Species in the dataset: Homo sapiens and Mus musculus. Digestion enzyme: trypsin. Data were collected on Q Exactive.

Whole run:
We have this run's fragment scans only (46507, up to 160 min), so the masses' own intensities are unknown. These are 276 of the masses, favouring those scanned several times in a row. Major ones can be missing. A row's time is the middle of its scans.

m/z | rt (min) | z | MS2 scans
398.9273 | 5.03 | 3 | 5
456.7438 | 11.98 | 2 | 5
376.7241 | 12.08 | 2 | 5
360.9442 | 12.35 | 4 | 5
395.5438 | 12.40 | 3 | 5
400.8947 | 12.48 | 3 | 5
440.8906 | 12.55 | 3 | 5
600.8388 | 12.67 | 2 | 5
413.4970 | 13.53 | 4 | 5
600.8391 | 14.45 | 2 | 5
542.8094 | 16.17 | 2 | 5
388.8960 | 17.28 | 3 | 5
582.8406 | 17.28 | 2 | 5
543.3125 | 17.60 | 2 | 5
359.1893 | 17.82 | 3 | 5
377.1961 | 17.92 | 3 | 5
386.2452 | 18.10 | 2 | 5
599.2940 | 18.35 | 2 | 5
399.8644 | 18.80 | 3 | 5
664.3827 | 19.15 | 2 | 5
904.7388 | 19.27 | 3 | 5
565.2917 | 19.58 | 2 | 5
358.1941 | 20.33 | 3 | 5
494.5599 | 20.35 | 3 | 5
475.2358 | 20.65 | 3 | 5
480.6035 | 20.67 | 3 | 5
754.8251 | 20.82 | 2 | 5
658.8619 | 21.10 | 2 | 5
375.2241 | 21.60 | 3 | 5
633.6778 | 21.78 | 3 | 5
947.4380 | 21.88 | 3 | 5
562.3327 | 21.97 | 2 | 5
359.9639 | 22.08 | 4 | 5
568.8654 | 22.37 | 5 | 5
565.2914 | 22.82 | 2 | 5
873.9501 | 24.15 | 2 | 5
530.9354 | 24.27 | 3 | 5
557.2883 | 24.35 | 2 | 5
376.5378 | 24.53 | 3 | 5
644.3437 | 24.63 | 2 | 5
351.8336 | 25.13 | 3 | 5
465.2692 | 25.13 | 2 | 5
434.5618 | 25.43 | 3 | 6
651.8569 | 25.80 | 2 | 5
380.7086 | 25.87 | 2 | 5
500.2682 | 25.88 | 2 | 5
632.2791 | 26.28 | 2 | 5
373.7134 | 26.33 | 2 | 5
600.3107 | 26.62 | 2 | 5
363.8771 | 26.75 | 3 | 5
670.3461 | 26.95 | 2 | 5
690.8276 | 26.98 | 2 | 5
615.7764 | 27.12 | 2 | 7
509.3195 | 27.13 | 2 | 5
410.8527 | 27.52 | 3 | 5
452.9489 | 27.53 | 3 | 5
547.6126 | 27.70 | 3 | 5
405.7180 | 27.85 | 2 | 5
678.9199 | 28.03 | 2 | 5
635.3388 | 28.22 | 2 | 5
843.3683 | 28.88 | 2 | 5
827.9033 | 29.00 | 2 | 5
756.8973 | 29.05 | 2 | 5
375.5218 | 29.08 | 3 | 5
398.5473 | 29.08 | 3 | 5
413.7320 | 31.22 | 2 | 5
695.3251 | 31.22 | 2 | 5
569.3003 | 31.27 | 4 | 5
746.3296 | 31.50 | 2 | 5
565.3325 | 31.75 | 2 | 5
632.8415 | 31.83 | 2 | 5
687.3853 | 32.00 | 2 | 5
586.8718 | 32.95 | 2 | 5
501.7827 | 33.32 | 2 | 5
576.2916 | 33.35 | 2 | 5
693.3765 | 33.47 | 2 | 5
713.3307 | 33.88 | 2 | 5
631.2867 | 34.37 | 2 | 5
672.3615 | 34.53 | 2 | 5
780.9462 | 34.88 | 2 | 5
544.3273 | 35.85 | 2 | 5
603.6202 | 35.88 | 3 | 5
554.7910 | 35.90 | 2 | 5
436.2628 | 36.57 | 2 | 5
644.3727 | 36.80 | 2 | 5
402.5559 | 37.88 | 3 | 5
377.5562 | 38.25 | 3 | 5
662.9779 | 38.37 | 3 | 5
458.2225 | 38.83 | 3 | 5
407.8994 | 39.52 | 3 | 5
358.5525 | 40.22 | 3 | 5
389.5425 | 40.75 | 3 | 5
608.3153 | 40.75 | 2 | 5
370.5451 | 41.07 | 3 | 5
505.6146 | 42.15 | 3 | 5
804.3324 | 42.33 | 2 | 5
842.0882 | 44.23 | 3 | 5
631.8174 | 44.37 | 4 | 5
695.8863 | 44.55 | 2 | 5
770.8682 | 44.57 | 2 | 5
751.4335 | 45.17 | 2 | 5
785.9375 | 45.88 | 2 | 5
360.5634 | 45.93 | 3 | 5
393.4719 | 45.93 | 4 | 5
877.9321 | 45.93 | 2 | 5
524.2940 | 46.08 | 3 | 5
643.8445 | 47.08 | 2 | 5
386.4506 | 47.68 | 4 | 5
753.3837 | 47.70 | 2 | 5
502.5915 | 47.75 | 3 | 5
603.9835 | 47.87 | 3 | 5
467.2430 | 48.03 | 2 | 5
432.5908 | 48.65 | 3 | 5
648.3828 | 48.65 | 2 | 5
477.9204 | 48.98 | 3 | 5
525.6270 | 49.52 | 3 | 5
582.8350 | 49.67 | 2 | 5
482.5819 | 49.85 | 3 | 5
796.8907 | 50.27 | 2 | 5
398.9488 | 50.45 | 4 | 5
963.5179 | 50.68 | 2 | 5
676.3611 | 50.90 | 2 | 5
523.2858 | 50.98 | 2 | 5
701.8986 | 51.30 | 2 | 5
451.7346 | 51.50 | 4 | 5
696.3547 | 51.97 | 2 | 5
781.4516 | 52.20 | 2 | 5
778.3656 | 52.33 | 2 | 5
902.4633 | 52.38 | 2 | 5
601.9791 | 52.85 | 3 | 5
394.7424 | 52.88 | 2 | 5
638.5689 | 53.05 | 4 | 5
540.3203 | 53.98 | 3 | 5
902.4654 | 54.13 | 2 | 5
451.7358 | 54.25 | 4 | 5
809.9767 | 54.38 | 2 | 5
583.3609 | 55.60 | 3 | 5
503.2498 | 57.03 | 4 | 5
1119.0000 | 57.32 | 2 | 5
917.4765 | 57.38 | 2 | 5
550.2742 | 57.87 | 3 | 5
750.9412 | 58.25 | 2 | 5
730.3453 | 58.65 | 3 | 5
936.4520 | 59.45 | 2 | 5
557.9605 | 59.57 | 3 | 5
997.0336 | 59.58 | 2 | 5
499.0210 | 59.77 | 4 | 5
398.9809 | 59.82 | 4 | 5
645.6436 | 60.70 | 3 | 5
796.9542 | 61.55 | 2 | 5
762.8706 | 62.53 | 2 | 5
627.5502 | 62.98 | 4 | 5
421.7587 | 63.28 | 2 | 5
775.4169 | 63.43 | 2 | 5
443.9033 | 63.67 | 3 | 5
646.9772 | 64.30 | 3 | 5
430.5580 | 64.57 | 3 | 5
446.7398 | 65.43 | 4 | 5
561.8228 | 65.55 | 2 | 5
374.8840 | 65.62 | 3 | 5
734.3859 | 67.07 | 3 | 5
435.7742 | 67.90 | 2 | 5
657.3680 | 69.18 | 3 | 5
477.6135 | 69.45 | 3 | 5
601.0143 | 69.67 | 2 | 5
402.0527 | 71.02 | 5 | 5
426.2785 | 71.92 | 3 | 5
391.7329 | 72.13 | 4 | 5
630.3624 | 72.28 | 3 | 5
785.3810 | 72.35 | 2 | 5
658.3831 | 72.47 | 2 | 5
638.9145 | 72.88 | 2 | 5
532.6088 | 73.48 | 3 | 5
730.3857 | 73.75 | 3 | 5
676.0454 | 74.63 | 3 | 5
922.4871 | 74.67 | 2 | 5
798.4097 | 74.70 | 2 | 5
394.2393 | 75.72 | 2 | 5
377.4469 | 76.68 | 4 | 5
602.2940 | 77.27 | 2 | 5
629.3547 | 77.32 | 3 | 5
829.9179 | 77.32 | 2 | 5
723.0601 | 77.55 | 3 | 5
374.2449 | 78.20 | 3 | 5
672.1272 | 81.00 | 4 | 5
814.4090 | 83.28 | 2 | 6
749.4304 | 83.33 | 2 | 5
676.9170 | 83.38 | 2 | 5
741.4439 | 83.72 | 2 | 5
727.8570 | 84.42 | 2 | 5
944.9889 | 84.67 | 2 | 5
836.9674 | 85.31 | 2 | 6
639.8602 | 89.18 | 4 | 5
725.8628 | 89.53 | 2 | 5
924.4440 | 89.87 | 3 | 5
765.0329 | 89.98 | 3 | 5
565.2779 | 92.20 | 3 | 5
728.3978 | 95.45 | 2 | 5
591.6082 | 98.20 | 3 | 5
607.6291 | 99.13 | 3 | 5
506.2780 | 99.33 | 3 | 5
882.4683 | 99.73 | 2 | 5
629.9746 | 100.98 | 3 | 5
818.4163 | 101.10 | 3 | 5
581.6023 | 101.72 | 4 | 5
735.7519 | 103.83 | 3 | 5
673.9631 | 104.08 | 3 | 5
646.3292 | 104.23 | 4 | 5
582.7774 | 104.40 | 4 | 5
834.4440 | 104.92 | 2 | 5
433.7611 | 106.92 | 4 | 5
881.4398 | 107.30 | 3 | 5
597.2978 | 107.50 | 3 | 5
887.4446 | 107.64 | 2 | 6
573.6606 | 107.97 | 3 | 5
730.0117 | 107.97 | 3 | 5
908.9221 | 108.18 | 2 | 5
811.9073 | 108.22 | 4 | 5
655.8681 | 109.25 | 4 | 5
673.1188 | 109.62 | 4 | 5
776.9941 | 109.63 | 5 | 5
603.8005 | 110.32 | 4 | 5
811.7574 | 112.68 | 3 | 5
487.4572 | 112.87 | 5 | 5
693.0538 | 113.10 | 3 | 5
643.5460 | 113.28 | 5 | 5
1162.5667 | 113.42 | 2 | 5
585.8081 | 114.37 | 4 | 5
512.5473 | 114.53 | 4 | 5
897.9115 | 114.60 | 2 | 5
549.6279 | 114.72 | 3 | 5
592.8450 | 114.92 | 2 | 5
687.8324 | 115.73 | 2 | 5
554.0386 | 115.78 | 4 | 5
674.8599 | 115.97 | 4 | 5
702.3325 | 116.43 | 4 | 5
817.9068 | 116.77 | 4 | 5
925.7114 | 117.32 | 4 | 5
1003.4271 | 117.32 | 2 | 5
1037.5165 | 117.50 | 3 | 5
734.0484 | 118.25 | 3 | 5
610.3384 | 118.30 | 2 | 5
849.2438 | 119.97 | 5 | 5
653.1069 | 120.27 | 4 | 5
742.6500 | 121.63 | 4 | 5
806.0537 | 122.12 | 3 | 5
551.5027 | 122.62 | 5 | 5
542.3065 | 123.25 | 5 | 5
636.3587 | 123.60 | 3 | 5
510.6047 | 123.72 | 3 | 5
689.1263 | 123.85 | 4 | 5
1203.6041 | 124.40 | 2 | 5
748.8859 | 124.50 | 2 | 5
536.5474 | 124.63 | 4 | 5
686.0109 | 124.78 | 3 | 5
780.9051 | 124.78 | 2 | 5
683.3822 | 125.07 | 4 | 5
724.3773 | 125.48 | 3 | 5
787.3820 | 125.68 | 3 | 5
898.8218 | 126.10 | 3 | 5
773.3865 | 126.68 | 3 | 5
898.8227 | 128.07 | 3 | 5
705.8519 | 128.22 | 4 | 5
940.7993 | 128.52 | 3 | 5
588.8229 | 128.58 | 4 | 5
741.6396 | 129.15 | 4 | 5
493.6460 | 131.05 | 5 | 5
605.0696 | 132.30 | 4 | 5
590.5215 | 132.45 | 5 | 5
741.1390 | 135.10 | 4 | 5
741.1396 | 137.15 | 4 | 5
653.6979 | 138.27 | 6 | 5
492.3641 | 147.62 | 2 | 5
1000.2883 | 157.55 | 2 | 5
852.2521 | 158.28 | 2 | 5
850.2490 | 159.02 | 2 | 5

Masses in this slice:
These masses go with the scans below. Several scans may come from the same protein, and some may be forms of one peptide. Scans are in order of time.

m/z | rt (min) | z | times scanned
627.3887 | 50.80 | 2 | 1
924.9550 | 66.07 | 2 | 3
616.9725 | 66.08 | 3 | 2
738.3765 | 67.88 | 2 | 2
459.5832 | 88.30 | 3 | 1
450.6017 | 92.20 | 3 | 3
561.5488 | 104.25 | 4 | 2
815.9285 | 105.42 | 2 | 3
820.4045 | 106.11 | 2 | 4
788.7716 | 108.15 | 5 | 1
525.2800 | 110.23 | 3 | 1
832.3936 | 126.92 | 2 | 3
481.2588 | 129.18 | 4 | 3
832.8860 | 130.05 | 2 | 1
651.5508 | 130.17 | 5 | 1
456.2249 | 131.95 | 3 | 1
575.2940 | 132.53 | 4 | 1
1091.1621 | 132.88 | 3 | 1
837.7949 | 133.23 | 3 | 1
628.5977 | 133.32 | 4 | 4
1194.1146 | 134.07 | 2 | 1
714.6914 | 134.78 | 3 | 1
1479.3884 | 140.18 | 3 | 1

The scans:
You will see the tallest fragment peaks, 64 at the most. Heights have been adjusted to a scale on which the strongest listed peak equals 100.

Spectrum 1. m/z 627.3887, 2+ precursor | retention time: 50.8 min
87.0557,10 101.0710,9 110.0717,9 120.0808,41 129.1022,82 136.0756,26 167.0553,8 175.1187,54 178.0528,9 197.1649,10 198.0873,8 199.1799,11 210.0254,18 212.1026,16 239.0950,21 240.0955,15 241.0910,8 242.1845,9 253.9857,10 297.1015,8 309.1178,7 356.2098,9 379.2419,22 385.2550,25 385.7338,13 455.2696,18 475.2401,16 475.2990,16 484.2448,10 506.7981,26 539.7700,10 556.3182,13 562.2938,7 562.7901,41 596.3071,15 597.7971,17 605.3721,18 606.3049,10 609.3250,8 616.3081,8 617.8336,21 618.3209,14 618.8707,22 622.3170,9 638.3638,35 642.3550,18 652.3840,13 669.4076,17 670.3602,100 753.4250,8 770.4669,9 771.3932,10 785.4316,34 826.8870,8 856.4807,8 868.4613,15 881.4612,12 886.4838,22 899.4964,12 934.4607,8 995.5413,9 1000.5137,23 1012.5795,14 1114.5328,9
Hits:
  KIIETPGIRAR	high
Protein: Leucine-rich PPR motif-containing protein, mitochondrial (LRPPRC, P42704)
Peak assignments: 175.1187 is y1; 242.1845 is b2; 385.7338 is y7++; 506.7981 is y9++; 618.8707 is parent-NH3++; 652.3840 is y6-NH3; 669.4076 is y6; 753.4250 is y7-NH3; 770.4669 is y7; 899.4964 is y8; 995.5413 is y9-NH3; 1012.5795 is y9

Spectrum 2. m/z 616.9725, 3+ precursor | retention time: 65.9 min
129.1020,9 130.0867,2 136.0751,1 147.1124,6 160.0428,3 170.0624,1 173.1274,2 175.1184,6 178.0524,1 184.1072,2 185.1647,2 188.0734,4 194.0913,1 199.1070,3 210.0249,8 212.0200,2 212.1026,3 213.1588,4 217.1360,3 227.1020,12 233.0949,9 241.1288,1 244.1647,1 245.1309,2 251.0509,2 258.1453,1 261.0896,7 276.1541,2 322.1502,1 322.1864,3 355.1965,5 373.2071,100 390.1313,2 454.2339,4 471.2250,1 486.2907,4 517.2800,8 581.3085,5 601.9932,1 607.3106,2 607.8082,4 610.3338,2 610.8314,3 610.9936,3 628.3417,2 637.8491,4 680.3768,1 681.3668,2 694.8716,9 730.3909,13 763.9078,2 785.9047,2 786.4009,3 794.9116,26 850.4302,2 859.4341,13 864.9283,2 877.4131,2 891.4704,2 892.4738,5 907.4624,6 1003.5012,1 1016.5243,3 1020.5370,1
Hits:
  MEEANIQPNRVTYQR	high
Protein: Leucine-rich PPR motif-containing protein, mitochondrial (LRPPRC, P42704)
Peak assignments: 136.0751 is immonium Y; 175.1184 is y1; 233.0949 is a2; 261.0896 is b2; 390.1313 is b3; 517.2800 is y8++; 581.3085 is y9++; 637.8491 is y10++; 694.8716 is y11++; 730.3909 is y12++; 785.9047 is y13-H2O++; 786.4009 is y13-NH3++; 794.9116 is y13++; 850.4302 is y14-H2O++; 859.4341 is y14++; 1016.5243 is y8-NH3

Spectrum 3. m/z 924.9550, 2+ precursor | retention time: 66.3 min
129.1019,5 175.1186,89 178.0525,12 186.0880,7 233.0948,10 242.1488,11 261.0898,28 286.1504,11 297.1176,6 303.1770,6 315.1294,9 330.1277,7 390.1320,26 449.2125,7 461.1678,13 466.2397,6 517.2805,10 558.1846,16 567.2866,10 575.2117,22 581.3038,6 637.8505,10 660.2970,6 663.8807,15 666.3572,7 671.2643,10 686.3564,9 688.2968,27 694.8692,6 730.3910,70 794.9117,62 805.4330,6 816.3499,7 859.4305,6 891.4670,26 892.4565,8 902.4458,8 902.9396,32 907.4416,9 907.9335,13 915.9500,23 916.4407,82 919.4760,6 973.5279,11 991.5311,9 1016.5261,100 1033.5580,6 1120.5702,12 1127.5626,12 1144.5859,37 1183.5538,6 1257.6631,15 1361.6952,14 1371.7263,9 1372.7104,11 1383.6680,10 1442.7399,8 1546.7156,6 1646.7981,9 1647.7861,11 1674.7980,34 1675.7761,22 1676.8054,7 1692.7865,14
Same neutral mass as scan 2, at another charge and at about the same time. The peaks in common include scan 2's y1, y8++, y9++, y10++, y11++, y12++, y13++ and y14++.
Hits:
  MEEANIQPNRVTYQR	high
Protein: Leucine-rich PPR motif-containing protein, mitochondrial (LRPPRC, P42704)
Peak assignments: 175.1186 is y1; 186.0880 is int(AN); 233.0948 is a2; 242.1488 is int(IQ); 261.0898 is b2; 286.1504 is y2-NH3; 297.1176 is int(EAN-H2O); 303.1770 is y2; 315.1294 is int(EAN); 330.1277 is int(EEA); 390.1320 is b3; 449.2125 is y3-NH3; 461.1678 is b4; 466.2397 is y3; 517.2805 is y8++; 558.1846 is b5-NH3; 567.2866 is y4; 575.2117 is b5; 581.3038 is y9++; 637.8505 is y10++; 660.2970 is a6; 666.3572 is y5; 671.2643 is b6-NH3; 686.3564 is y11-NH3++; 688.2968 is b6; 694.8692 is y11++; 730.3910 is y12++; 794.9117 is y13++; 805.4330 is y6-NH3; 816.3499 is b7; 859.4305 is y14++; 915.9500 is parent-H2O++; 916.4407 is parent-NH3++; 919.4760 is y7-NH3; 1016.5261 is y8-NH3; 1033.5580 is y8; 1144.5859 is y9-NH3; 1183.5538 is b10; 1257.6631 is y10-NH3; 1383.6680 is b12; 1442.7399 is y12-NH3; 1546.7156 is b13; 1646.7981 is a14; 1674.7980 is b14

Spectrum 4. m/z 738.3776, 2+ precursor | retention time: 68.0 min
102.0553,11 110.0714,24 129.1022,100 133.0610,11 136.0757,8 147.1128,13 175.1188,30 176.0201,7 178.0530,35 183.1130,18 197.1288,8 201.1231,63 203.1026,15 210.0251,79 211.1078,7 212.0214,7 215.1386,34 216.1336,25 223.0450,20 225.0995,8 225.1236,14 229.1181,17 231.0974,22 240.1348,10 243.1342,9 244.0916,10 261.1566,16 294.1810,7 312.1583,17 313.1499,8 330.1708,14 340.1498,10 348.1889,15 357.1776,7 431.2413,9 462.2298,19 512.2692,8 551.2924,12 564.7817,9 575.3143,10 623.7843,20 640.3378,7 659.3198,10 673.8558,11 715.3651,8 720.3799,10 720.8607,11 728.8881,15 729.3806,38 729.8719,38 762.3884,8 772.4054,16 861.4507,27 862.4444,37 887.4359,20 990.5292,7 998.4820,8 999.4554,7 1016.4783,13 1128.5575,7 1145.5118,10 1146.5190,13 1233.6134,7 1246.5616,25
Hits:
  ELDQKTWLNSKN	high
Protein: Protein CEBPZOS (CEBPZOS, A8MTT3)
Peak assignments: 102.0553 is a1; 133.0610 is y1; 215.1386 is a2; 225.1236 is b2-H2O; 243.1342 is b2; 261.1566 is y2; 330.1708 is a3; 340.1498 is b3-H2O; 348.1889 is y3; 357.1776 is int(LDQ); 462.2298 is y4; 551.2924 is y9-NH3++; 564.7817 is b9++; 575.3143 is y5; 673.8558 is y11++; 715.3651 is b6; 729.3806 is parent-H2O++; 729.8719 is parent-NH3++; 862.4444 is y7; 990.5292 is y8; 1128.5575 is b9; 1233.6134 is y10

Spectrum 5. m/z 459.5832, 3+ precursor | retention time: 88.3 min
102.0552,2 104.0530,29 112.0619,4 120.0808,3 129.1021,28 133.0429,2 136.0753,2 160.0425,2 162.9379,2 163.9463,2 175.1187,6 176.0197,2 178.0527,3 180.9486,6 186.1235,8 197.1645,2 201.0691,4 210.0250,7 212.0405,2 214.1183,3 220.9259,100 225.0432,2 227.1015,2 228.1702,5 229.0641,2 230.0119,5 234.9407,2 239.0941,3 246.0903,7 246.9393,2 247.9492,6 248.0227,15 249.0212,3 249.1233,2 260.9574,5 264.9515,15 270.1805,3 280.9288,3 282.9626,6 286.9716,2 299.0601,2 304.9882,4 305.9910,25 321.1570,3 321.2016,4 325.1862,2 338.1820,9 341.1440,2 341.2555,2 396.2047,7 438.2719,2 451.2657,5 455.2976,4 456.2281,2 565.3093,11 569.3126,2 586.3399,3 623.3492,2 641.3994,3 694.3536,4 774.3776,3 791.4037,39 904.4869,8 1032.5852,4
Hits:
  MNVKIPENIYR	high
Protein: Leucine-rich PPR motif-containing protein, mitochondrial (LRPPRC, P42704)
Peak assignments: 102.0552 is immonium E; 104.0530 is immonium M; 136.0753 is immonium Y; 175.1187 is y1; 229.0641 is b2-NH3; 246.0903 is b2; 321.1570 is y2-NH3; 338.1820 is y2; 341.1440 is int(PEN); 341.2555 is int(VKI); 396.2047 is y6++; 451.2657 is y3; 455.2976 is int(NVKI); 456.2281 is b4-NH3; 565.3093 is y4; 569.3126 is b5-NH3; 586.3399 is b5; 623.3492 is y10++; 694.3536 is y5; 774.3776 is y6-NH3; 791.4037 is y6; 904.4869 is y7; 1032.5852 is y8

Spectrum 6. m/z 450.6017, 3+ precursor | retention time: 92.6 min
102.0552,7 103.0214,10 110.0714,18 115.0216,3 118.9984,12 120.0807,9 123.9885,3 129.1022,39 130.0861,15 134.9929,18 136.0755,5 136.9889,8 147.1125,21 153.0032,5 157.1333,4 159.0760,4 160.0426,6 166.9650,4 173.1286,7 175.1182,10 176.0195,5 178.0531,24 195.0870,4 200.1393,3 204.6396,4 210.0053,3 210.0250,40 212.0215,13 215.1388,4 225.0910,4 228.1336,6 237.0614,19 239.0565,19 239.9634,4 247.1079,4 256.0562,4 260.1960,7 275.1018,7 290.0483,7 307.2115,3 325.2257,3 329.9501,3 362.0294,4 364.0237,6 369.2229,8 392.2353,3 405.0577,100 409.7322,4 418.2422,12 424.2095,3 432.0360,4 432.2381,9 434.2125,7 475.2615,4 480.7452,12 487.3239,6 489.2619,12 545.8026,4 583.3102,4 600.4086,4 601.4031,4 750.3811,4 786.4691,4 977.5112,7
Hits:
  HGKLQDAINILK	high
Protein: Leucine-rich PPR motif-containing protein, mitochondrial (LRPPRC, P42704)
Peak assignments: 110.0714 is immonium H; 129.1022 is y1-H2O; 130.0861 is y1-NH3; 147.1125 is y1; 195.0870 is b2; 260.1960 is y2; 432.2381 is b8++; 480.7452 is b9-NH3++; 487.3239 is y4; 489.2619 is b9++; 545.8026 is b10++; 600.4086 is y5; 750.3811 is b7; 786.4691 is y7; 977.5112 is b9

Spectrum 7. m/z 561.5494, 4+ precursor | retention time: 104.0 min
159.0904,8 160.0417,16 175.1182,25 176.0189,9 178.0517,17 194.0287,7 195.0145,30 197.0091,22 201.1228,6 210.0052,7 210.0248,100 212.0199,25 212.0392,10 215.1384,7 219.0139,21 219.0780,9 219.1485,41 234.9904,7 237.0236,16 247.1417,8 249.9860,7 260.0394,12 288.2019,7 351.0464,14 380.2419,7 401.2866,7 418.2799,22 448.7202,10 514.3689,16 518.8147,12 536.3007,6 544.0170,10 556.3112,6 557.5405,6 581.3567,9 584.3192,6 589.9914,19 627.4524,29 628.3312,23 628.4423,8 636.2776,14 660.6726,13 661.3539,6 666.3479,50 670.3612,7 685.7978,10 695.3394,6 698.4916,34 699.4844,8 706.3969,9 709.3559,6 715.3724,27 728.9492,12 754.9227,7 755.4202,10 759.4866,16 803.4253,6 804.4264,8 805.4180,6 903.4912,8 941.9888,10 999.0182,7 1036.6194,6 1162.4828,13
Hits:
  VFNDTC(+57.02)RSGGLGGSHALLLLR	high
Protein: Leucine-rich PPR motif-containing protein, mitochondrial (LRPPRC, P42704)
Peak assignments: 175.1182 is y1; 219.1485 is a2; 247.1417 is b2; 288.2019 is y2; 401.2866 is y3; 418.2799 is y7++; 514.3689 is y4; 518.8147 is y10++; 556.3112 is y16+++; 589.9914 is y17+++; 627.4524 is y5; 628.3312 is y18+++; 666.3479 is y19+++; 698.4916 is y6; 715.3724 is y20+++; 941.9888 is y18++; 999.0182 is y19++; 1036.6194 is y10

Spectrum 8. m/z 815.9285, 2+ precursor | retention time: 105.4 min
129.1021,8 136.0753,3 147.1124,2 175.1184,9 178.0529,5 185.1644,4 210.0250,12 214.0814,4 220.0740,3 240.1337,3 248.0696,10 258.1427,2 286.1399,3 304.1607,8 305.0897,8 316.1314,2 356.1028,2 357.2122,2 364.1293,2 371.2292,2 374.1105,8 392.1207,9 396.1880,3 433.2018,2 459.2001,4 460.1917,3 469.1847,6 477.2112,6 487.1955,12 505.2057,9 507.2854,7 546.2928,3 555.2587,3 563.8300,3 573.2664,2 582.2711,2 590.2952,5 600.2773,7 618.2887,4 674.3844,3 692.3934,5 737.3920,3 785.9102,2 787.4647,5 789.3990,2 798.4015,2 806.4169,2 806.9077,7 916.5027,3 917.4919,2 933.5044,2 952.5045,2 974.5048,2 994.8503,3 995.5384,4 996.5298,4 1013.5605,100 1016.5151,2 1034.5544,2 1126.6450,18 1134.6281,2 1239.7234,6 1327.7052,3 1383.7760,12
Hits:
  SC(+57.02)GSLLPELKLEER	high
Protein: Leucine-rich PPR motif-containing protein, mitochondrial (LRPPRC, P42704)
Peak assignments: 175.1184 is y1; 220.0740 is a2; 240.1337 is int(GSL-H2O); 248.0696 is b2; 258.1427 is int(GSL); 304.1607 is y2; 305.0897 is b3; 364.1293 is a4; 371.2292 is int(ELK); 374.1105 is b4-H2O; 392.1207 is b4; 433.2018 is y3; 477.2112 is a5; 487.1955 is b5-H2O; 505.2057 is b5; 507.2854 is y8++; 546.2928 is y4; 563.8300 is y9++; 590.2952 is a6; 600.2773 is b6-H2O; 618.2887 is b6; 674.3844 is y5; 692.3934 is y12++; 787.4647 is y6; 806.9077 is parent-H2O++; 916.5027 is y7; 995.5384 is y8-H2O; 996.5298 is y8-NH3; 1013.5605 is y8; 1126.6450 is y9; 1239.7234 is y10; 1327.7052 is b12; 1383.7760 is y12

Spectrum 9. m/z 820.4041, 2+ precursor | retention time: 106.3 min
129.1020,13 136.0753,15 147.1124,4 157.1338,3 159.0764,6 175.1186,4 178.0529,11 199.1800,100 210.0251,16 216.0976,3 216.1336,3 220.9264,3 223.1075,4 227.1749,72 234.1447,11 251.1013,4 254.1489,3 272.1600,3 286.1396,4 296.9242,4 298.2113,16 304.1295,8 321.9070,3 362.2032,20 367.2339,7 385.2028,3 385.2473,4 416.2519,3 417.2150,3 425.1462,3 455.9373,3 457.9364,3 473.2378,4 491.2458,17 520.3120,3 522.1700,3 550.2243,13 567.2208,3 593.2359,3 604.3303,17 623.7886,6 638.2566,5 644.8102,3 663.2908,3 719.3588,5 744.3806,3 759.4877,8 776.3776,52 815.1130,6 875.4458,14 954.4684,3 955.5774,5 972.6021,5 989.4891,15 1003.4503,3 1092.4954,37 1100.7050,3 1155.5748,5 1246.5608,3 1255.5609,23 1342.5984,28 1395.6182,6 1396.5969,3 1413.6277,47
Hits:
  LIASYCNVGDIEGASK	high
Protein: Leucine-rich PPR motif-containing protein, mitochondrial (LRPPRC, P42704)
Peak assignments: 129.1020 is y1-H2O; 136.0753 is immonium Y; 147.1124 is y1; 159.0764 is int(AS); 199.1800 is a2; 216.0976 is int(GAS); 216.1336 is y2-H2O; 223.1075 is int(SY-CO); 227.1749 is b2; 234.1447 is y2; 251.1013 is int(SY); 254.1489 is int(IAS-H2O); 272.1600 is int(IAS); 286.1396 is int(GDI); 298.2113 is b3; 362.2032 is y4; 367.2339 is b4-H2O; 385.2473 is b4; 425.1462 is int(ASYC); 473.2378 is y5-H2O; 491.2458 is y5; 604.3303 is y6; 663.2908 is y13-NH3++; 719.3588 is y7; 776.3776 is y8; 875.4458 is y9; 989.4891 is y10; 1092.4954 is y11; 1255.5609 is y12; 1342.5984 is y13; 1395.6182 is y14-H2O; 1396.5969 is y14-NH3; 1413.6277 is y14

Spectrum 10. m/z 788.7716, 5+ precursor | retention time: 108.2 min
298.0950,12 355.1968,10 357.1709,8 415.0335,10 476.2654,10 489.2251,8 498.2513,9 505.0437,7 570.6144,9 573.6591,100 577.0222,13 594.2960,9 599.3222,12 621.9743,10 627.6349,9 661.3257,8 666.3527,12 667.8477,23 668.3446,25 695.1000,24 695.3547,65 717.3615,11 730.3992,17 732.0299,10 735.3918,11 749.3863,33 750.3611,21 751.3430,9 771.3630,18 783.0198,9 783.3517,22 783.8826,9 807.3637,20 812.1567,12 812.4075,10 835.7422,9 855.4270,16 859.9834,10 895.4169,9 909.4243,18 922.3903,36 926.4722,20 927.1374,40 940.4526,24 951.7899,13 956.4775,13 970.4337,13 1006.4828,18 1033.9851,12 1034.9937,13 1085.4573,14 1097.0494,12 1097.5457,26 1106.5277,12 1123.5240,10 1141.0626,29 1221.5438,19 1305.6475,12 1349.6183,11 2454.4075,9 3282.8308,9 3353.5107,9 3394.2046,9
Hits:
  LGFKHFPEAGIHYPDSTTGDGKPLATDYN(+0.98)GNC(+57.02)SLEK picked at isotope +2	fairly high
Protein: NADH dehydrogenase [ubiquinone] 1 alpha subcomplex subunit 10, mitochondrial (NDUFA10, O95299)
Peak assignments: 476.2654 is y4; 498.2513 is int(PLATD); 570.6144 is b15+++; 599.3222 is b11++; 667.8477 is b12++; 668.3446 is b12++ isotope; 730.3992 is b6; 749.3863 is b13++; 783.3517 is y14-NH3++; 807.3637 is y7; 855.4270 is b15++; 922.3903 is y8; 940.4526 is b17-H2O++; 951.7899 is b27+++; 956.4775 is b8; 970.4337 is y18++; 1085.4573 is y9; 1221.5438 is b34+++

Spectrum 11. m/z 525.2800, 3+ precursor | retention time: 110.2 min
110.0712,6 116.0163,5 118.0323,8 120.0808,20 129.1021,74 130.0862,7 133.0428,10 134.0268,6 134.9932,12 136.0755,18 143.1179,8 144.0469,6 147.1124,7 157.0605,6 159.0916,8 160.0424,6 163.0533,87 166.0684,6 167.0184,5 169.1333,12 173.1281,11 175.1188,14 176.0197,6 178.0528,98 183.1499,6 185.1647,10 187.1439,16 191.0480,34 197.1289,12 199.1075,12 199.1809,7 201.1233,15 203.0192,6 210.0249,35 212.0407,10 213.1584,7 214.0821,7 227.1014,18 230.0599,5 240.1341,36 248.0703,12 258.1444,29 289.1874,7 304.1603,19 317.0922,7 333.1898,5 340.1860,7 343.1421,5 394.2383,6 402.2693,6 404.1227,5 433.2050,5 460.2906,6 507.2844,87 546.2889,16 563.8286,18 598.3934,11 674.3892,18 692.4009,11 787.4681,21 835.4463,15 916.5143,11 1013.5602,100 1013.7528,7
Compared with scan 8, this peptide measures about 57.02 Da lighter. Recurring here: that scan's y4, y5, y6, y7, y8, y8++, y9++ and y12++. Shifted by that mass: that scan's b2 to 191.0480, b3 to 248.0703.
Hits:
  SCGSLLPELKLEER	high
Protein: Leucine-rich PPR motif-containing protein, mitochondrial (LRPPRC, P42704)
Peak assignments: 163.0533 is a2; 173.1281 is int(SL-CO); 175.1188 is y1; 191.0480 is b2; 199.1075 is int(PE-CO); 201.1233 is int(SL); 227.1014 is int(PE); 230.0599 is b3-H2O; 240.1341 is int(GSL-H2O); 248.0703 is b3; 258.1444 is int(GSL); 304.1603 is y2; 317.0922 is b4-H2O; 340.1860 is int(LPE); 394.2383 is y6++; 433.2050 is y3; 507.2844 is y8++; 546.2889 is y4; 563.8286 is y9++; 674.3892 is y5; 692.4009 is y12++; 787.4681 is y6; 916.5143 is y7; 1013.5602 is y8

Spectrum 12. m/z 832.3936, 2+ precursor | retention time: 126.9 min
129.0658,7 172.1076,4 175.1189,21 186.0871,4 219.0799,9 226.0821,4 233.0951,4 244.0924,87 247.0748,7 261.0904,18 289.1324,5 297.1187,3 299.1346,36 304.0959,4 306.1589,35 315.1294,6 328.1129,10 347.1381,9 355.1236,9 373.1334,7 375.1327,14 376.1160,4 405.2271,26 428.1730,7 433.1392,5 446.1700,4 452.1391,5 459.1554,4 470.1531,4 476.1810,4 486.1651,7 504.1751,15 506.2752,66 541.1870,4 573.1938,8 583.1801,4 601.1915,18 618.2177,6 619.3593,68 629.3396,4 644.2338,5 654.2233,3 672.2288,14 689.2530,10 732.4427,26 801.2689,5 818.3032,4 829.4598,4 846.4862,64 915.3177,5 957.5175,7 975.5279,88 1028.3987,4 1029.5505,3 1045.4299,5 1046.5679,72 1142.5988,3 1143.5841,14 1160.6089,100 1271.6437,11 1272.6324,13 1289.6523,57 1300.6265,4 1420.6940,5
Hits:
  AGDMENAENILTVMR	high
Protein: Leucine-rich PPR motif-containing protein, mitochondrial (LRPPRC, P42704)
Peak assignments: 129.0658 is b2; 175.1189 is y1; 186.0871 is int(NA); 219.0799 is int(DM-CO); 226.0821 is b3-H2O; 233.0951 is int(ME-CO); 244.0924 is b3; 247.0748 is int(DM); 261.0904 is int(ME); 289.1324 is y2-NH3; 297.1187 is int(ENA-H2O); 304.0959 is int(GDM); 306.1589 is y2; 315.1294 is int(ENA); 347.1381 is a4; 375.1327 is b4; 376.1160 is int(DME); 405.2271 is y3; 433.1392 is int(GDME); 446.1700 is int(MENA); 476.1810 is a5; 486.1651 is b5-H2O; 504.1751 is b5; 506.2752 is y4; 601.1915 is b6-NH3; 618.2177 is b6; 619.3593 is y5; 672.2288 is b7-NH3; 689.2530 is b7; 732.4427 is y6; 801.2689 is b8-NH3; 818.3032 is b8; 829.4598 is y7-NH3; 846.4862 is y7; 915.3177 is b9-NH3; 957.5175 is y8-H2O; 975.5279 is y8; 1028.3987 is b10-NH3; 1045.4299 is b10; 1046.5679 is y9; 1142.5988 is y10-H2O; 1143.5841 is y10-NH3; 1160.6089 is y10; 1271.6437 is y11-H2O; 1272.6324 is y11-NH3; 1289.6523 is y11; 1420.6940 is y12

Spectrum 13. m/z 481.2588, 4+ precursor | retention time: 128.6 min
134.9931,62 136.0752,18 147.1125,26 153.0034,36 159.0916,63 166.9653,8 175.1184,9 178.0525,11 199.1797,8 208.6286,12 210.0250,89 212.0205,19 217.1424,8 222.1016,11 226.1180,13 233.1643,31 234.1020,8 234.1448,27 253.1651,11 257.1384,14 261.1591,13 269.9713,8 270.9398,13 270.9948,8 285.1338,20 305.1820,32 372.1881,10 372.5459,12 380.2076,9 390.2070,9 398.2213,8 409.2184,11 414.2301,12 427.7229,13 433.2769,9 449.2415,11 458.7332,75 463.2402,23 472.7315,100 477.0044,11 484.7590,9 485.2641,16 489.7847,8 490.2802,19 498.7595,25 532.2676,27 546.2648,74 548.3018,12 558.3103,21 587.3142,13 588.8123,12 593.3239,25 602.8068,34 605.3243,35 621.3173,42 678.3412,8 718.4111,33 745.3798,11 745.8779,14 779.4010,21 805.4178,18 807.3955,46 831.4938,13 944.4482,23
Hits:
  LRYGMWHFLLGDKASK	high
Protein: NADH dehydrogenase [ubiquinone] 1 alpha subcomplex subunit 10, mitochondrial (NDUFA10, O95299)
Peak assignments: 136.0752 is immonium Y; 147.1125 is y1; 159.0916 is immonium W; 208.6286 is y4-NH3++; 217.1424 is y4++; 233.1643 is int(FL-CO); 234.1448 is y2; 253.1651 is b2-NH3; 257.1384 is int(HF-CO); 261.1591 is int(FL); 285.1338 is int(HF); 305.1820 is y3; 372.1881 is int(GDKA); 372.5459 is y10+++; 398.2213 is int(HFL); 433.2769 is y4; 472.7315 is b7++; 477.0044 is parent-NH3++++; 489.7847 is y9++; 490.2802 is b4; 546.2648 is b8++; 548.3018 is y5; 558.3103 is y10++; 587.3142 is y6-H2O; 593.3239 is a5; 602.8068 is b9++; 605.3243 is y6; 621.3173 is b5; 718.4111 is y7; 745.3798 is b12++; 745.8779 is b12++ isotope; 779.4010 is a6; 807.3955 is b6; 831.4938 is y8; 944.4482 is b7

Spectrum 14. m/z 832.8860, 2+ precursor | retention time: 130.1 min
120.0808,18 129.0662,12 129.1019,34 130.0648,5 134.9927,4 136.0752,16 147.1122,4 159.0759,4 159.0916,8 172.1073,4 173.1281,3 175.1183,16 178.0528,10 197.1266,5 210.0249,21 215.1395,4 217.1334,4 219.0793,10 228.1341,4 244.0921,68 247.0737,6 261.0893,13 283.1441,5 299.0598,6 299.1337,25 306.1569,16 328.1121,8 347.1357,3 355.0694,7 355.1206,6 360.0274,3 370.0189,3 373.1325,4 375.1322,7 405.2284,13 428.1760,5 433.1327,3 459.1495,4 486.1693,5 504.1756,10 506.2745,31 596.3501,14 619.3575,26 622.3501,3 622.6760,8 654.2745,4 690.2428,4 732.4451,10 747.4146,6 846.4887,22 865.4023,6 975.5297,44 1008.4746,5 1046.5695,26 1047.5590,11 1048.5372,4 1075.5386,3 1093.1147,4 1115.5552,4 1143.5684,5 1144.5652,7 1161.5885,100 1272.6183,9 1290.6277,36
Against scan 12, this peptide measures about 0.98 Da heavier. Recurring here: scan 12's y2, y3, y4, y5, y6, y7, y8 and y9. Shifted by that mass: that scan's b7 to 690.2428, y10 to 1161.5885, y11 to 1290.6277.
Hits:
  AGDMEN(+0.98)AENILTVMR	high
Protein: Leucine-rich PPR motif-containing protein, mitochondrial (LRPPRC, P42704)
Peak assignments: 129.0662 is b2; 175.1183 is y1; 197.1266 is int(LT-H2O); 215.1395 is int(LT); 219.0793 is int(DM-CO); 228.1341 is int(NI); 244.0921 is b3; 247.0737 is int(DM); 261.0893 is int(ME); 306.1569 is y2; 347.1357 is a4; 375.1322 is b4; 405.2284 is y3; 486.1693 is b5-H2O; 504.1756 is b5; 506.2745 is y4; 619.3575 is y5; 690.2428 is b7; 732.4451 is y6; 846.4887 is y7; 975.5297 is y8; 1046.5695 is y9; 1143.5684 is y10-H2O; 1144.5652 is y10-NH3; 1161.5885 is y10; 1272.6183 is y11-H2O; 1290.6277 is y11

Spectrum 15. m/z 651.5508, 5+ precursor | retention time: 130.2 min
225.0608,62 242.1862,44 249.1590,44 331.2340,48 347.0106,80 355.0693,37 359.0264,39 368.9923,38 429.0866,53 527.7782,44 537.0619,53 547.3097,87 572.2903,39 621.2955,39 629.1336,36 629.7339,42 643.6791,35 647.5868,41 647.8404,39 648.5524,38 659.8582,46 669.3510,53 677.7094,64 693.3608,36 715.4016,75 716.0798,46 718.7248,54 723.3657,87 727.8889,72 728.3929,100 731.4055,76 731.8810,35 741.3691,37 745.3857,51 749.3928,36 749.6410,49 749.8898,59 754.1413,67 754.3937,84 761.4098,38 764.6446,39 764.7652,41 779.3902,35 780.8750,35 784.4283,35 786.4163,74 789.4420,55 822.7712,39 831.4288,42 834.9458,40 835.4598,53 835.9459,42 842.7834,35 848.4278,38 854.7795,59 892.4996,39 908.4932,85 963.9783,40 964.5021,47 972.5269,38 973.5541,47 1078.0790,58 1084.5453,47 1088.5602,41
Hits:
  LKEVQMHSFPLQFTLHC(+57.02)ALLANKTDLAK	fairly high
Protein: Leucine-rich PPR motif-containing protein, mitochondrial (LRPPRC, P42704)
Peak assignments: 242.1862 is b2; 331.2340 is y3; 547.3097 is y5; 718.7248 is y19+++; 723.3657 is b18+++; 727.8889 is y13++; 728.3929 is y13++ isotope; 784.4283 is y14++; 789.4420 is y7; 834.9458 is y15++; 848.4278 is b7-H2O; 908.4932 is y16++; 972.5269 is y17++; 973.5541 is y9; 1084.5453 is b18++

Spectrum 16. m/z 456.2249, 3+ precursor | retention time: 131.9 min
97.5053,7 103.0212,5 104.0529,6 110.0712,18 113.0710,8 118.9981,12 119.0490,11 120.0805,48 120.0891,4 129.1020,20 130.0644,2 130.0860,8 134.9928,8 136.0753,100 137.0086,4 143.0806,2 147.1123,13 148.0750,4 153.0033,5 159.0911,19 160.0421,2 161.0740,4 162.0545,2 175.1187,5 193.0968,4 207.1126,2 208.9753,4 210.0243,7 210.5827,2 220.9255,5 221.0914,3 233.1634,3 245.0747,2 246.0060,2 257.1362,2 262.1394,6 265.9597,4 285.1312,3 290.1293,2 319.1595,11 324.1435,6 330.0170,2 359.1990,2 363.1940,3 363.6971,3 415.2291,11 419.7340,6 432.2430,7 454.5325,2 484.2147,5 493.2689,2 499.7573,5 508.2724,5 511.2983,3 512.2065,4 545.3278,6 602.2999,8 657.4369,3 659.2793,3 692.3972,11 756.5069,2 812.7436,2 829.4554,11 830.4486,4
Hits:
  YGMWHFLLGDK	high
Protein: NADH dehydrogenase [ubiquinone] 1 alpha subcomplex subunit 10, mitochondrial (NDUFA10, O95299)
Peak assignments: 104.0529 is immonium M; 110.0712 is immonium H; 120.0805 is immonium F; 129.1020 is y1-H2O; 130.0860 is y1-NH3; 136.0753 is immonium Y; 147.1123 is y1; 159.0911 is immonium W; 193.0968 is a2; 221.0914 is b2; 262.1394 is y2; 285.1312 is int(HF); 319.1595 is y3; 324.1435 is int(WH); 415.2291 is y7++; 432.2430 is y4; 499.7573 is y8-NH3++; 508.2724 is y8++; 511.2983 is int(HFLL); 512.2065 is int(GMWH); 545.3278 is y5; 602.2999 is y10++; 692.3972 is y6; 829.4554 is y7

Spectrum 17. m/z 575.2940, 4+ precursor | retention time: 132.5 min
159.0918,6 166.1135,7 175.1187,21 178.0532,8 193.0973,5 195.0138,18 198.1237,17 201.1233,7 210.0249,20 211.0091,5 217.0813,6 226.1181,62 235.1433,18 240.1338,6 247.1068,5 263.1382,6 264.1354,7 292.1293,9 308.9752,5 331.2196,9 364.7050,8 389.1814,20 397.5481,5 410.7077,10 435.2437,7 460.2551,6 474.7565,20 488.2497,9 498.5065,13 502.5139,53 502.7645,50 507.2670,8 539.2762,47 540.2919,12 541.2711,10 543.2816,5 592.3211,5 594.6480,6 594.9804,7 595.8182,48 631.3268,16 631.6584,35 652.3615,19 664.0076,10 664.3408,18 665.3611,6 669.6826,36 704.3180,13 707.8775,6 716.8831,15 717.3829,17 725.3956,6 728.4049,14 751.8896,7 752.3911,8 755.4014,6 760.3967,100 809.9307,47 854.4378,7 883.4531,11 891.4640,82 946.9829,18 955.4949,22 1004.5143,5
Hits:
  AGYPQYVSEILEKVTC(+57.02)ERR	high
Protein: Leucine-rich PPR motif-containing protein, mitochondrial (LRPPRC, P42704)
Peak assignments: 166.1135 is y2++; 175.1187 is y1; 198.1237 is int(PQ-CO); 201.1233 is int(VT); 217.0813 is int(SE); 226.1181 is int(PQ); 235.1433 is int(YV-CO); 263.1382 is int(YV); 264.1354 is a3; 292.1293 is b3; 331.2196 is y2; 389.1814 is b4; 397.5481 is y9+++; 410.7077 is y6++; 435.2437 is y10+++; 474.7565 is y7++; 488.2497 is int(PQYV); 502.5139 is y16++++; 502.7645 is y16++++ isotope; 507.2670 is y12+++; 539.2762 is y8++; 540.2919 is y13+++; 543.2816 is y17++++; 594.6480 is y14+++; 594.9804 is y14+++ isotope; 595.8182 is y9++; 652.3615 is y10++; 669.6826 is y16+++; 704.3180 is y5-NH3; 707.8775 is y11-H2O++; 716.8831 is y11++; 717.3829 is y11++ isotope; 751.8896 is y12-NH3++; 752.3911 is y12-NH3++ isotope; 760.3967 is y12++; 809.9307 is y13++; 891.4640 is y14++; 946.9829 is y15-NH3++; 955.4949 is y15++
Likely also present: VREIQEKLDAFIEALHQEK, charge 4, m/z 574.81; its peaks: 541.2711 is y4; 725.3956 is y6; 755.4014 is b6; 854.4378 is y7

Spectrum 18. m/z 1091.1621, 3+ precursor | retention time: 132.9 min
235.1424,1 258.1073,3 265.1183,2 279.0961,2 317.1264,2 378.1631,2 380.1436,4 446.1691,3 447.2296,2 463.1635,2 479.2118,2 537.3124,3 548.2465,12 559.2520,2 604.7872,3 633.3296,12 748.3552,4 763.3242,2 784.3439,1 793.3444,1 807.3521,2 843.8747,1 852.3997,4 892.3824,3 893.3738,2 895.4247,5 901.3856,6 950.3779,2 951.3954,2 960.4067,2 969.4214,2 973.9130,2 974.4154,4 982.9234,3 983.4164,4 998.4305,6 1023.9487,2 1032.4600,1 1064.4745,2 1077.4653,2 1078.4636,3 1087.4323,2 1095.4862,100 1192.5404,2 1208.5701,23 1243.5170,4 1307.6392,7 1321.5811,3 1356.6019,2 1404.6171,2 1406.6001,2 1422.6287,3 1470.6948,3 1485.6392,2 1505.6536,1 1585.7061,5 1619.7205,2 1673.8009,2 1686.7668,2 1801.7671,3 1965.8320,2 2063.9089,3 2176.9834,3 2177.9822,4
Hits:
  GMQELGVHPDQETYTDYVIPCFDSVNSAR	high
Protein: Leucine-rich PPR motif-containing protein, mitochondrial (LRPPRC, P42704)
Peak assignments: 258.1073 is int(QE); 265.1183 is int(TY); 279.0961 is int(DY); 317.1264 is b3; 378.1631 is int(DYV); 380.1436 is int(YTD); 446.1691 is b4; 447.2296 is y4; 463.1635 is int(PCFD); 479.2118 is int(TDYV); 548.2465 is y10++; 559.2520 is b5; 604.7872 is y11++; 633.3296 is y6; 748.3552 is y7; 784.3439 is b14-H2O++; 793.3444 is b14++; 843.8747 is b15++; 852.3997 is b8; 892.3824 is b16-H2O++; 895.4247 is y8; 901.3856 is b16++; 973.9130 is b17-H2O++; 974.4154 is b17-NH3++; 982.9234 is b17++; 983.4164 is b17++ isotope; 998.4305 is y9; 1023.9487 is b18-NH3++; 1032.4600 is b18++; 1064.4745 is b10; 1077.4653 is y10-H2O; 1078.4636 is y10-NH3; 1095.4862 is y10; 1192.5404 is b11; 1208.5701 is y11; 1307.6392 is y12; 1321.5811 is b12; 1404.6171 is b13-H2O; 1422.6287 is b13; 1470.6948 is y13; 1585.7061 is b14; 1801.7671 is b16; 2063.9089 is b18; 2176.9834 is b19; 2177.9822 is b19 isotope

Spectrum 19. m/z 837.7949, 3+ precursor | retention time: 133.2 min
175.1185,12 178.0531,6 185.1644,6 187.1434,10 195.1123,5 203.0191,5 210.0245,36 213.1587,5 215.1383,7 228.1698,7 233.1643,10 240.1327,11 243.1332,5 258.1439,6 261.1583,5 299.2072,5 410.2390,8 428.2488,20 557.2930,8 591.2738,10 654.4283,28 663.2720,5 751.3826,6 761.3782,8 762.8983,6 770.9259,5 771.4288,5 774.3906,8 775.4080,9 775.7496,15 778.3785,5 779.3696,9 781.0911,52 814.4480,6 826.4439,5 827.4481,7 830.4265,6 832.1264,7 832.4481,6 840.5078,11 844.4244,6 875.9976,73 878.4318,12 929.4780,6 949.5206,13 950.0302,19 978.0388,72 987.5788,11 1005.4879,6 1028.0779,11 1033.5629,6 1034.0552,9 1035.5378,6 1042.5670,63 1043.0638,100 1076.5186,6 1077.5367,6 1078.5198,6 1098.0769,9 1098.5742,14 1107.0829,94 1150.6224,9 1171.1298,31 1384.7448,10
Hits:
  AVKEEGFPIRPHYFWPLLVGR	high
Protein: Leucine-rich PPR motif-containing protein, mitochondrial (LRPPRC, P42704)
Peak assignments: 175.1185 is y1; 185.1644 is int(LV-CO); 213.1587 is int(LV); 228.1698 is int(VK); 240.1327 is int(KE-H2O); 258.1439 is int(KE); 299.2072 is b3; 410.2390 is b4-H2O; 428.2488 is b4; 557.2930 is b5; 654.4283 is y6; 761.3782 is b7; 762.8983 is b13++; 770.9259 is y12++; 771.4288 is y12++ isotope; 781.0911 is y19+++; 832.1264 is parent-NH3+++; 840.5078 is y7; 875.9976 is y14++; 929.4780 is b15++; 949.5206 is y15++; 950.0302 is y15++ isotope; 978.0388 is y16++; 987.5788 is y8; 1033.5629 is y17-H2O++; 1034.0552 is y17-NH3++; 1042.5670 is y17++; 1043.0638 is y17++ isotope; 1098.0769 is y18-H2O++; 1098.5742 is y18-NH3++; 1107.0829 is y18++; 1150.6224 is y9; 1171.1298 is y19++; 1384.7448 is y11

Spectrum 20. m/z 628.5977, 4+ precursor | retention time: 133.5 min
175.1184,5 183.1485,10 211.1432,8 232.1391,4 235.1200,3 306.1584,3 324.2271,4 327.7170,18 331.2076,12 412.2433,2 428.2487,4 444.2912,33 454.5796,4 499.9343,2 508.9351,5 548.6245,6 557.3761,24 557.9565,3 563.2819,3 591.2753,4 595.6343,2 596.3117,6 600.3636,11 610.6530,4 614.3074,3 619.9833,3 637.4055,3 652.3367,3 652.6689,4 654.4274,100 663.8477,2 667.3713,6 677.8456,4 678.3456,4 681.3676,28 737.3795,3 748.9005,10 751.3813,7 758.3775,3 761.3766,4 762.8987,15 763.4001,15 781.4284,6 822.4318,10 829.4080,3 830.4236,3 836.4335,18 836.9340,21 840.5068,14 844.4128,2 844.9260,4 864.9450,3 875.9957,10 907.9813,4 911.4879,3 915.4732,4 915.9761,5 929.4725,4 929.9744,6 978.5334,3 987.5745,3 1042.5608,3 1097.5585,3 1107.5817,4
The same neutral mass as scan 19, in a different charge state and at about the same time. Shared peaks include scan 19's b13++, b15++, y1, y6, y7, y8, y14++ and y17++.
Hits:
  AVKEEGFPIRPHYFWPLLVGR	high
Protein: Leucine-rich PPR motif-containing protein, mitochondrial (LRPPRC, P42704)
Peak assignments: 175.1184 is y1; 183.1485 is int(PI-CO); 211.1432 is int(PI); 232.1391 is y2; 235.1200 is int(PH); 324.2271 is int(PLL); 327.7170 is y6++; 331.2076 is y3; 412.2433 is y7-NH3++; 428.2487 is b4; 444.2912 is y4; 454.5796 is b12+++; 508.9351 is b13+++; 557.3761 is y5; 557.9565 is b14+++; 614.3074 is b6; 619.9833 is b15+++; 637.4055 is y6-NH3; 652.3367 is b16+++; 652.6689 is b16+++ isotope; 654.4274 is y6; 681.3676 is b12++; 761.3766 is b7; 762.8987 is b13++; 763.4001 is b13++ isotope; 836.4335 is b14++; 836.9340 is b14++ isotope; 840.5068 is y7; 875.9957 is y14++; 929.4725 is b15++; 929.9744 is b15++ isotope; 987.5745 is y8; 1042.5608 is y17++

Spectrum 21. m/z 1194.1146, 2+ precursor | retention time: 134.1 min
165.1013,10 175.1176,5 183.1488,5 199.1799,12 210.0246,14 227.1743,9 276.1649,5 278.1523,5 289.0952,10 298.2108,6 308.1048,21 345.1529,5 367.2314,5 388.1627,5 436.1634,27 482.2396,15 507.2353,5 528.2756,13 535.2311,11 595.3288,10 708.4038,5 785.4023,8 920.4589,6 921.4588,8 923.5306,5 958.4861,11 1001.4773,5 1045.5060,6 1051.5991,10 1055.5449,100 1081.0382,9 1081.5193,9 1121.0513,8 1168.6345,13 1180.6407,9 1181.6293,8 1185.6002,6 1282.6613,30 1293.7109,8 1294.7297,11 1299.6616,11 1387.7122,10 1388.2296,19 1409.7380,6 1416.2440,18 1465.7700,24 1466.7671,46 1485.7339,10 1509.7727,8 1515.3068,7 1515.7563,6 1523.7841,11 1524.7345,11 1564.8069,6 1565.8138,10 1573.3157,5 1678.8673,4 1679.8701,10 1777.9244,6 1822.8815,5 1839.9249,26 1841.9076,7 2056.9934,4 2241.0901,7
Hits:
  LIASYC(+57.02)NVGDIEGASKILGFMK picked at isotope +1	high
Protein: Leucine-rich PPR motif-containing protein, mitochondrial (LRPPRC, P42704)
Peak assignments: 199.1799 is a2; 227.1743 is b2; 278.1523 is y2; 298.2108 is b3; 367.2314 is b4-H2O; 482.2396 is y4; 595.3288 is y5; 708.4038 is y6; 921.4588 is b8; 923.5306 is y8; 1001.4773 is y18++; 1051.5991 is y10; 1180.6407 is y11; 1293.7109 is y12; 1465.7700 is y14; 1466.7671 is y14 isotope; 1564.8069 is y15; 1565.8138 is y15 isotope; 1678.8673 is y16; 1679.8701 is y16 isotope

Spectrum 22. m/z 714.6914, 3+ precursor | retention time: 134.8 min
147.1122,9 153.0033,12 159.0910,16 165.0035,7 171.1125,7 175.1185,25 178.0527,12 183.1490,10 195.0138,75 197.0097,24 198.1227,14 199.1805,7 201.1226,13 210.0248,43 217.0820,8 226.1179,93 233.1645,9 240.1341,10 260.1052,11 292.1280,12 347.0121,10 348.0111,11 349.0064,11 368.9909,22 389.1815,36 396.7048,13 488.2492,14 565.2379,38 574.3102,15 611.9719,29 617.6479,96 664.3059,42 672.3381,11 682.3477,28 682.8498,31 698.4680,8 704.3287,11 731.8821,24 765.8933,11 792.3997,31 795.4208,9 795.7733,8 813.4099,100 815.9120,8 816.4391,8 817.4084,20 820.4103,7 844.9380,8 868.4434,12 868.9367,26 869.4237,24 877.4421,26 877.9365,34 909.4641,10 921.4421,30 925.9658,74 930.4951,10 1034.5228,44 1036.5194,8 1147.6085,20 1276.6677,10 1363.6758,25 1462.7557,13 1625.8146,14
Relative to scan 17, the neutral mass is about 156.09 Da lighter. The peaks in common include scan 17's b3, b4 and y1. Shifted by that mass, divided by the ion's charge: scan 17's y7++ to 396.7048 (y6++ here), y10++ to 574.3102 (y9++ here), y12++ to 682.3477 (y11++ here), y13++ to 731.8821 (y12++ here), y14++ to 813.4099 (y13++ here).
Hits:
  AGYPQYVSEILEKVTC(+57.02)ER	high
Protein: Leucine-rich PPR motif-containing protein, mitochondrial (LRPPRC, P42704)
Peak assignments: 175.1185 is y1; 198.1227 is int(PQ-CO); 201.1226 is int(VT); 217.0820 is int(SE); 226.1179 is int(PQ); 292.1280 is b3; 389.1815 is b4; 396.7048 is y6++; 488.2492 is int(PQYV); 565.2379 is y4; 574.3102 is y9++; 617.6479 is y15+++; 664.3059 is y5; 682.3477 is y11++; 682.8498 is y11++ isotope; 731.8821 is y12++; 792.3997 is y6; 813.4099 is y13++; 868.4434 is y14-H2O++; 868.9367 is y14-NH3++; 877.4421 is y14++; 877.9365 is y14++ isotope; 921.4421 is y7; 925.9658 is y15++; 1034.5228 is y8; 1147.6085 is y9; 1363.6758 is y11; 1462.7557 is y12; 1625.8146 is y13

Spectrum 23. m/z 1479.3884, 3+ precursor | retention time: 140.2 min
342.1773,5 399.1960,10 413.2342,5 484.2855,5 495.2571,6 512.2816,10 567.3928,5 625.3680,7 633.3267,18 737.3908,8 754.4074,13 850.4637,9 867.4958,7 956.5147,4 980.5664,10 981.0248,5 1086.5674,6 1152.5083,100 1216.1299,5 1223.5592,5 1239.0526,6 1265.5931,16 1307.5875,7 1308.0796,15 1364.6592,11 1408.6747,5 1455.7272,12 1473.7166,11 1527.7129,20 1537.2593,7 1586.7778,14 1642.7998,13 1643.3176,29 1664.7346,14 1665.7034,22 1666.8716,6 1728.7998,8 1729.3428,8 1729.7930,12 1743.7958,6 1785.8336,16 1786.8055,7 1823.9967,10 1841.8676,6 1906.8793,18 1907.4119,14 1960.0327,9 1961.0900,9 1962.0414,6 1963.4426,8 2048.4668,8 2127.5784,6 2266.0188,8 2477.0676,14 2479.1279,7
Hits:
  NVQGIIEILKGMQELGVHPDQETYTDYVIPC(+57.02)FDSVNSAR	fairly high
Protein: Leucine-rich PPR motif-containing protein, mitochondrial (LRPPRC, P42704)
Peak assignments: 342.1773 is b3; 399.1960 is b4; 484.2855 is a5; 495.2571 is b5-NH3; 512.2816 is b5; 625.3680 is b6; 633.3267 is y6; 737.3908 is b7-NH3; 754.4074 is b7; 850.4637 is b8-NH3; 867.4958 is b8; 980.5664 is b9; 1086.5674 is b20++; 1152.5083 is y10; 1239.0526 is y21++; 1265.5931 is y11; 1307.5875 is y22++; 1308.0796 is y22++ isotope; 1364.6592 is y12; 1473.7166 is parent-NH3+++; 1527.7129 is y13; 1642.7998 is b29++; 1664.7346 is y29++; 1728.7998 is y30++; 1743.7958 is y15; 1841.8676 is y32++; 1906.8793 is y16; 1960.0327 is b18; 2477.0676 is y21

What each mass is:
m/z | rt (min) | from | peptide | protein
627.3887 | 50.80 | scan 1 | KIIETPGIRAR | LRPPRC
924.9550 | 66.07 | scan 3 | MEEANIQPNRVTYQR | LRPPRC
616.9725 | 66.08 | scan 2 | MEEANIQPNRVTYQR | LRPPRC
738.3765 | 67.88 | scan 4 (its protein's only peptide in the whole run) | ELDQKTWLNSKN | CEBPZOS (rests on one peptide)
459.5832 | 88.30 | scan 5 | MNVKIPENIYR | LRPPRC
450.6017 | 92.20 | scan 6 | HGKLQDAINILK | LRPPRC
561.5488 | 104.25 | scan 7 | VFNDTC(+57.02)RSGGLGGSHALLLLR | LRPPRC
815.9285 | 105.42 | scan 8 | SC(+57.02)GSLLPELKLEER | LRPPRC
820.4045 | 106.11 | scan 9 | LIASYCNVGDIEGASK | LRPPRC
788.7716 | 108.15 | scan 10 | LGFKHFPEAGIHYPDSTTGDGKPLATDYN(+0.98)GNC(+57.02)SLEK picked at isotope +2 | NDUFA10
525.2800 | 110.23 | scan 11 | SCGSLLPELKLEER | LRPPRC
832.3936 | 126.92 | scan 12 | AGDMENAENILTVMR | LRPPRC
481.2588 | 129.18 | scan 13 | LRYGMWHFLLGDKASK | NDUFA10
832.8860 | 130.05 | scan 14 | AGDMEN(+0.98)AENILTVMR | LRPPRC
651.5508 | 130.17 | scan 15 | LKEVQMHSFPLQFTLHC(+57.02)ALLANKTDLAK | LRPPRC
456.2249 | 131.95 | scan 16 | YGMWHFLLGDK | NDUFA10
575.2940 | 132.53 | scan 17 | AGYPQYVSEILEKVTC(+57.02)ERR | LRPPRC
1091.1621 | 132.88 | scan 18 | GMQELGVHPDQETYTDYVIPCFDSVNSAR | LRPPRC
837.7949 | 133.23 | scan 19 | AVKEEGFPIRPHYFWPLLVGR | LRPPRC
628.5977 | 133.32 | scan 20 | AVKEEGFPIRPHYFWPLLVGR | LRPPRC
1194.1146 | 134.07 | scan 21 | LIASYC(+57.02)NVGDIEGASKILGFMK picked at isotope +1 | LRPPRC
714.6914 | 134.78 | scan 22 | AGYPQYVSEILEKVTC(+57.02)ER | LRPPRC
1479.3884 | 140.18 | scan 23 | NVQGIIEILKGMQELGVHPDQETYTDYVIPC(+57.02)FDSVNSAR | LRPPRC

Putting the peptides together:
- Scans 1, 2, 3, 5, 6, 7, 8, 9, 11, 12, 14, 15, 17, 18, 19, 20, 21, 22 and 23: 15 peptides of Leucine-rich PPR motif-containing protein, mitochondrial (LRPPRC, P42704). These scans cover residues 108-142, 188-224, 245-259, 315-333, 397-424, 429-449, 454-492, 614-624, 761-772 and 909-919 of its 1394 residues.
- Scans 10, 13 and 16: 3 peptides of NADH dehydrogenase [ubiquinone] 1 alpha subcomplex subunit 10, mitochondrial (NDUFA10, O95299). These scans cover residues 36-51 and 81-116 of its 355 residues.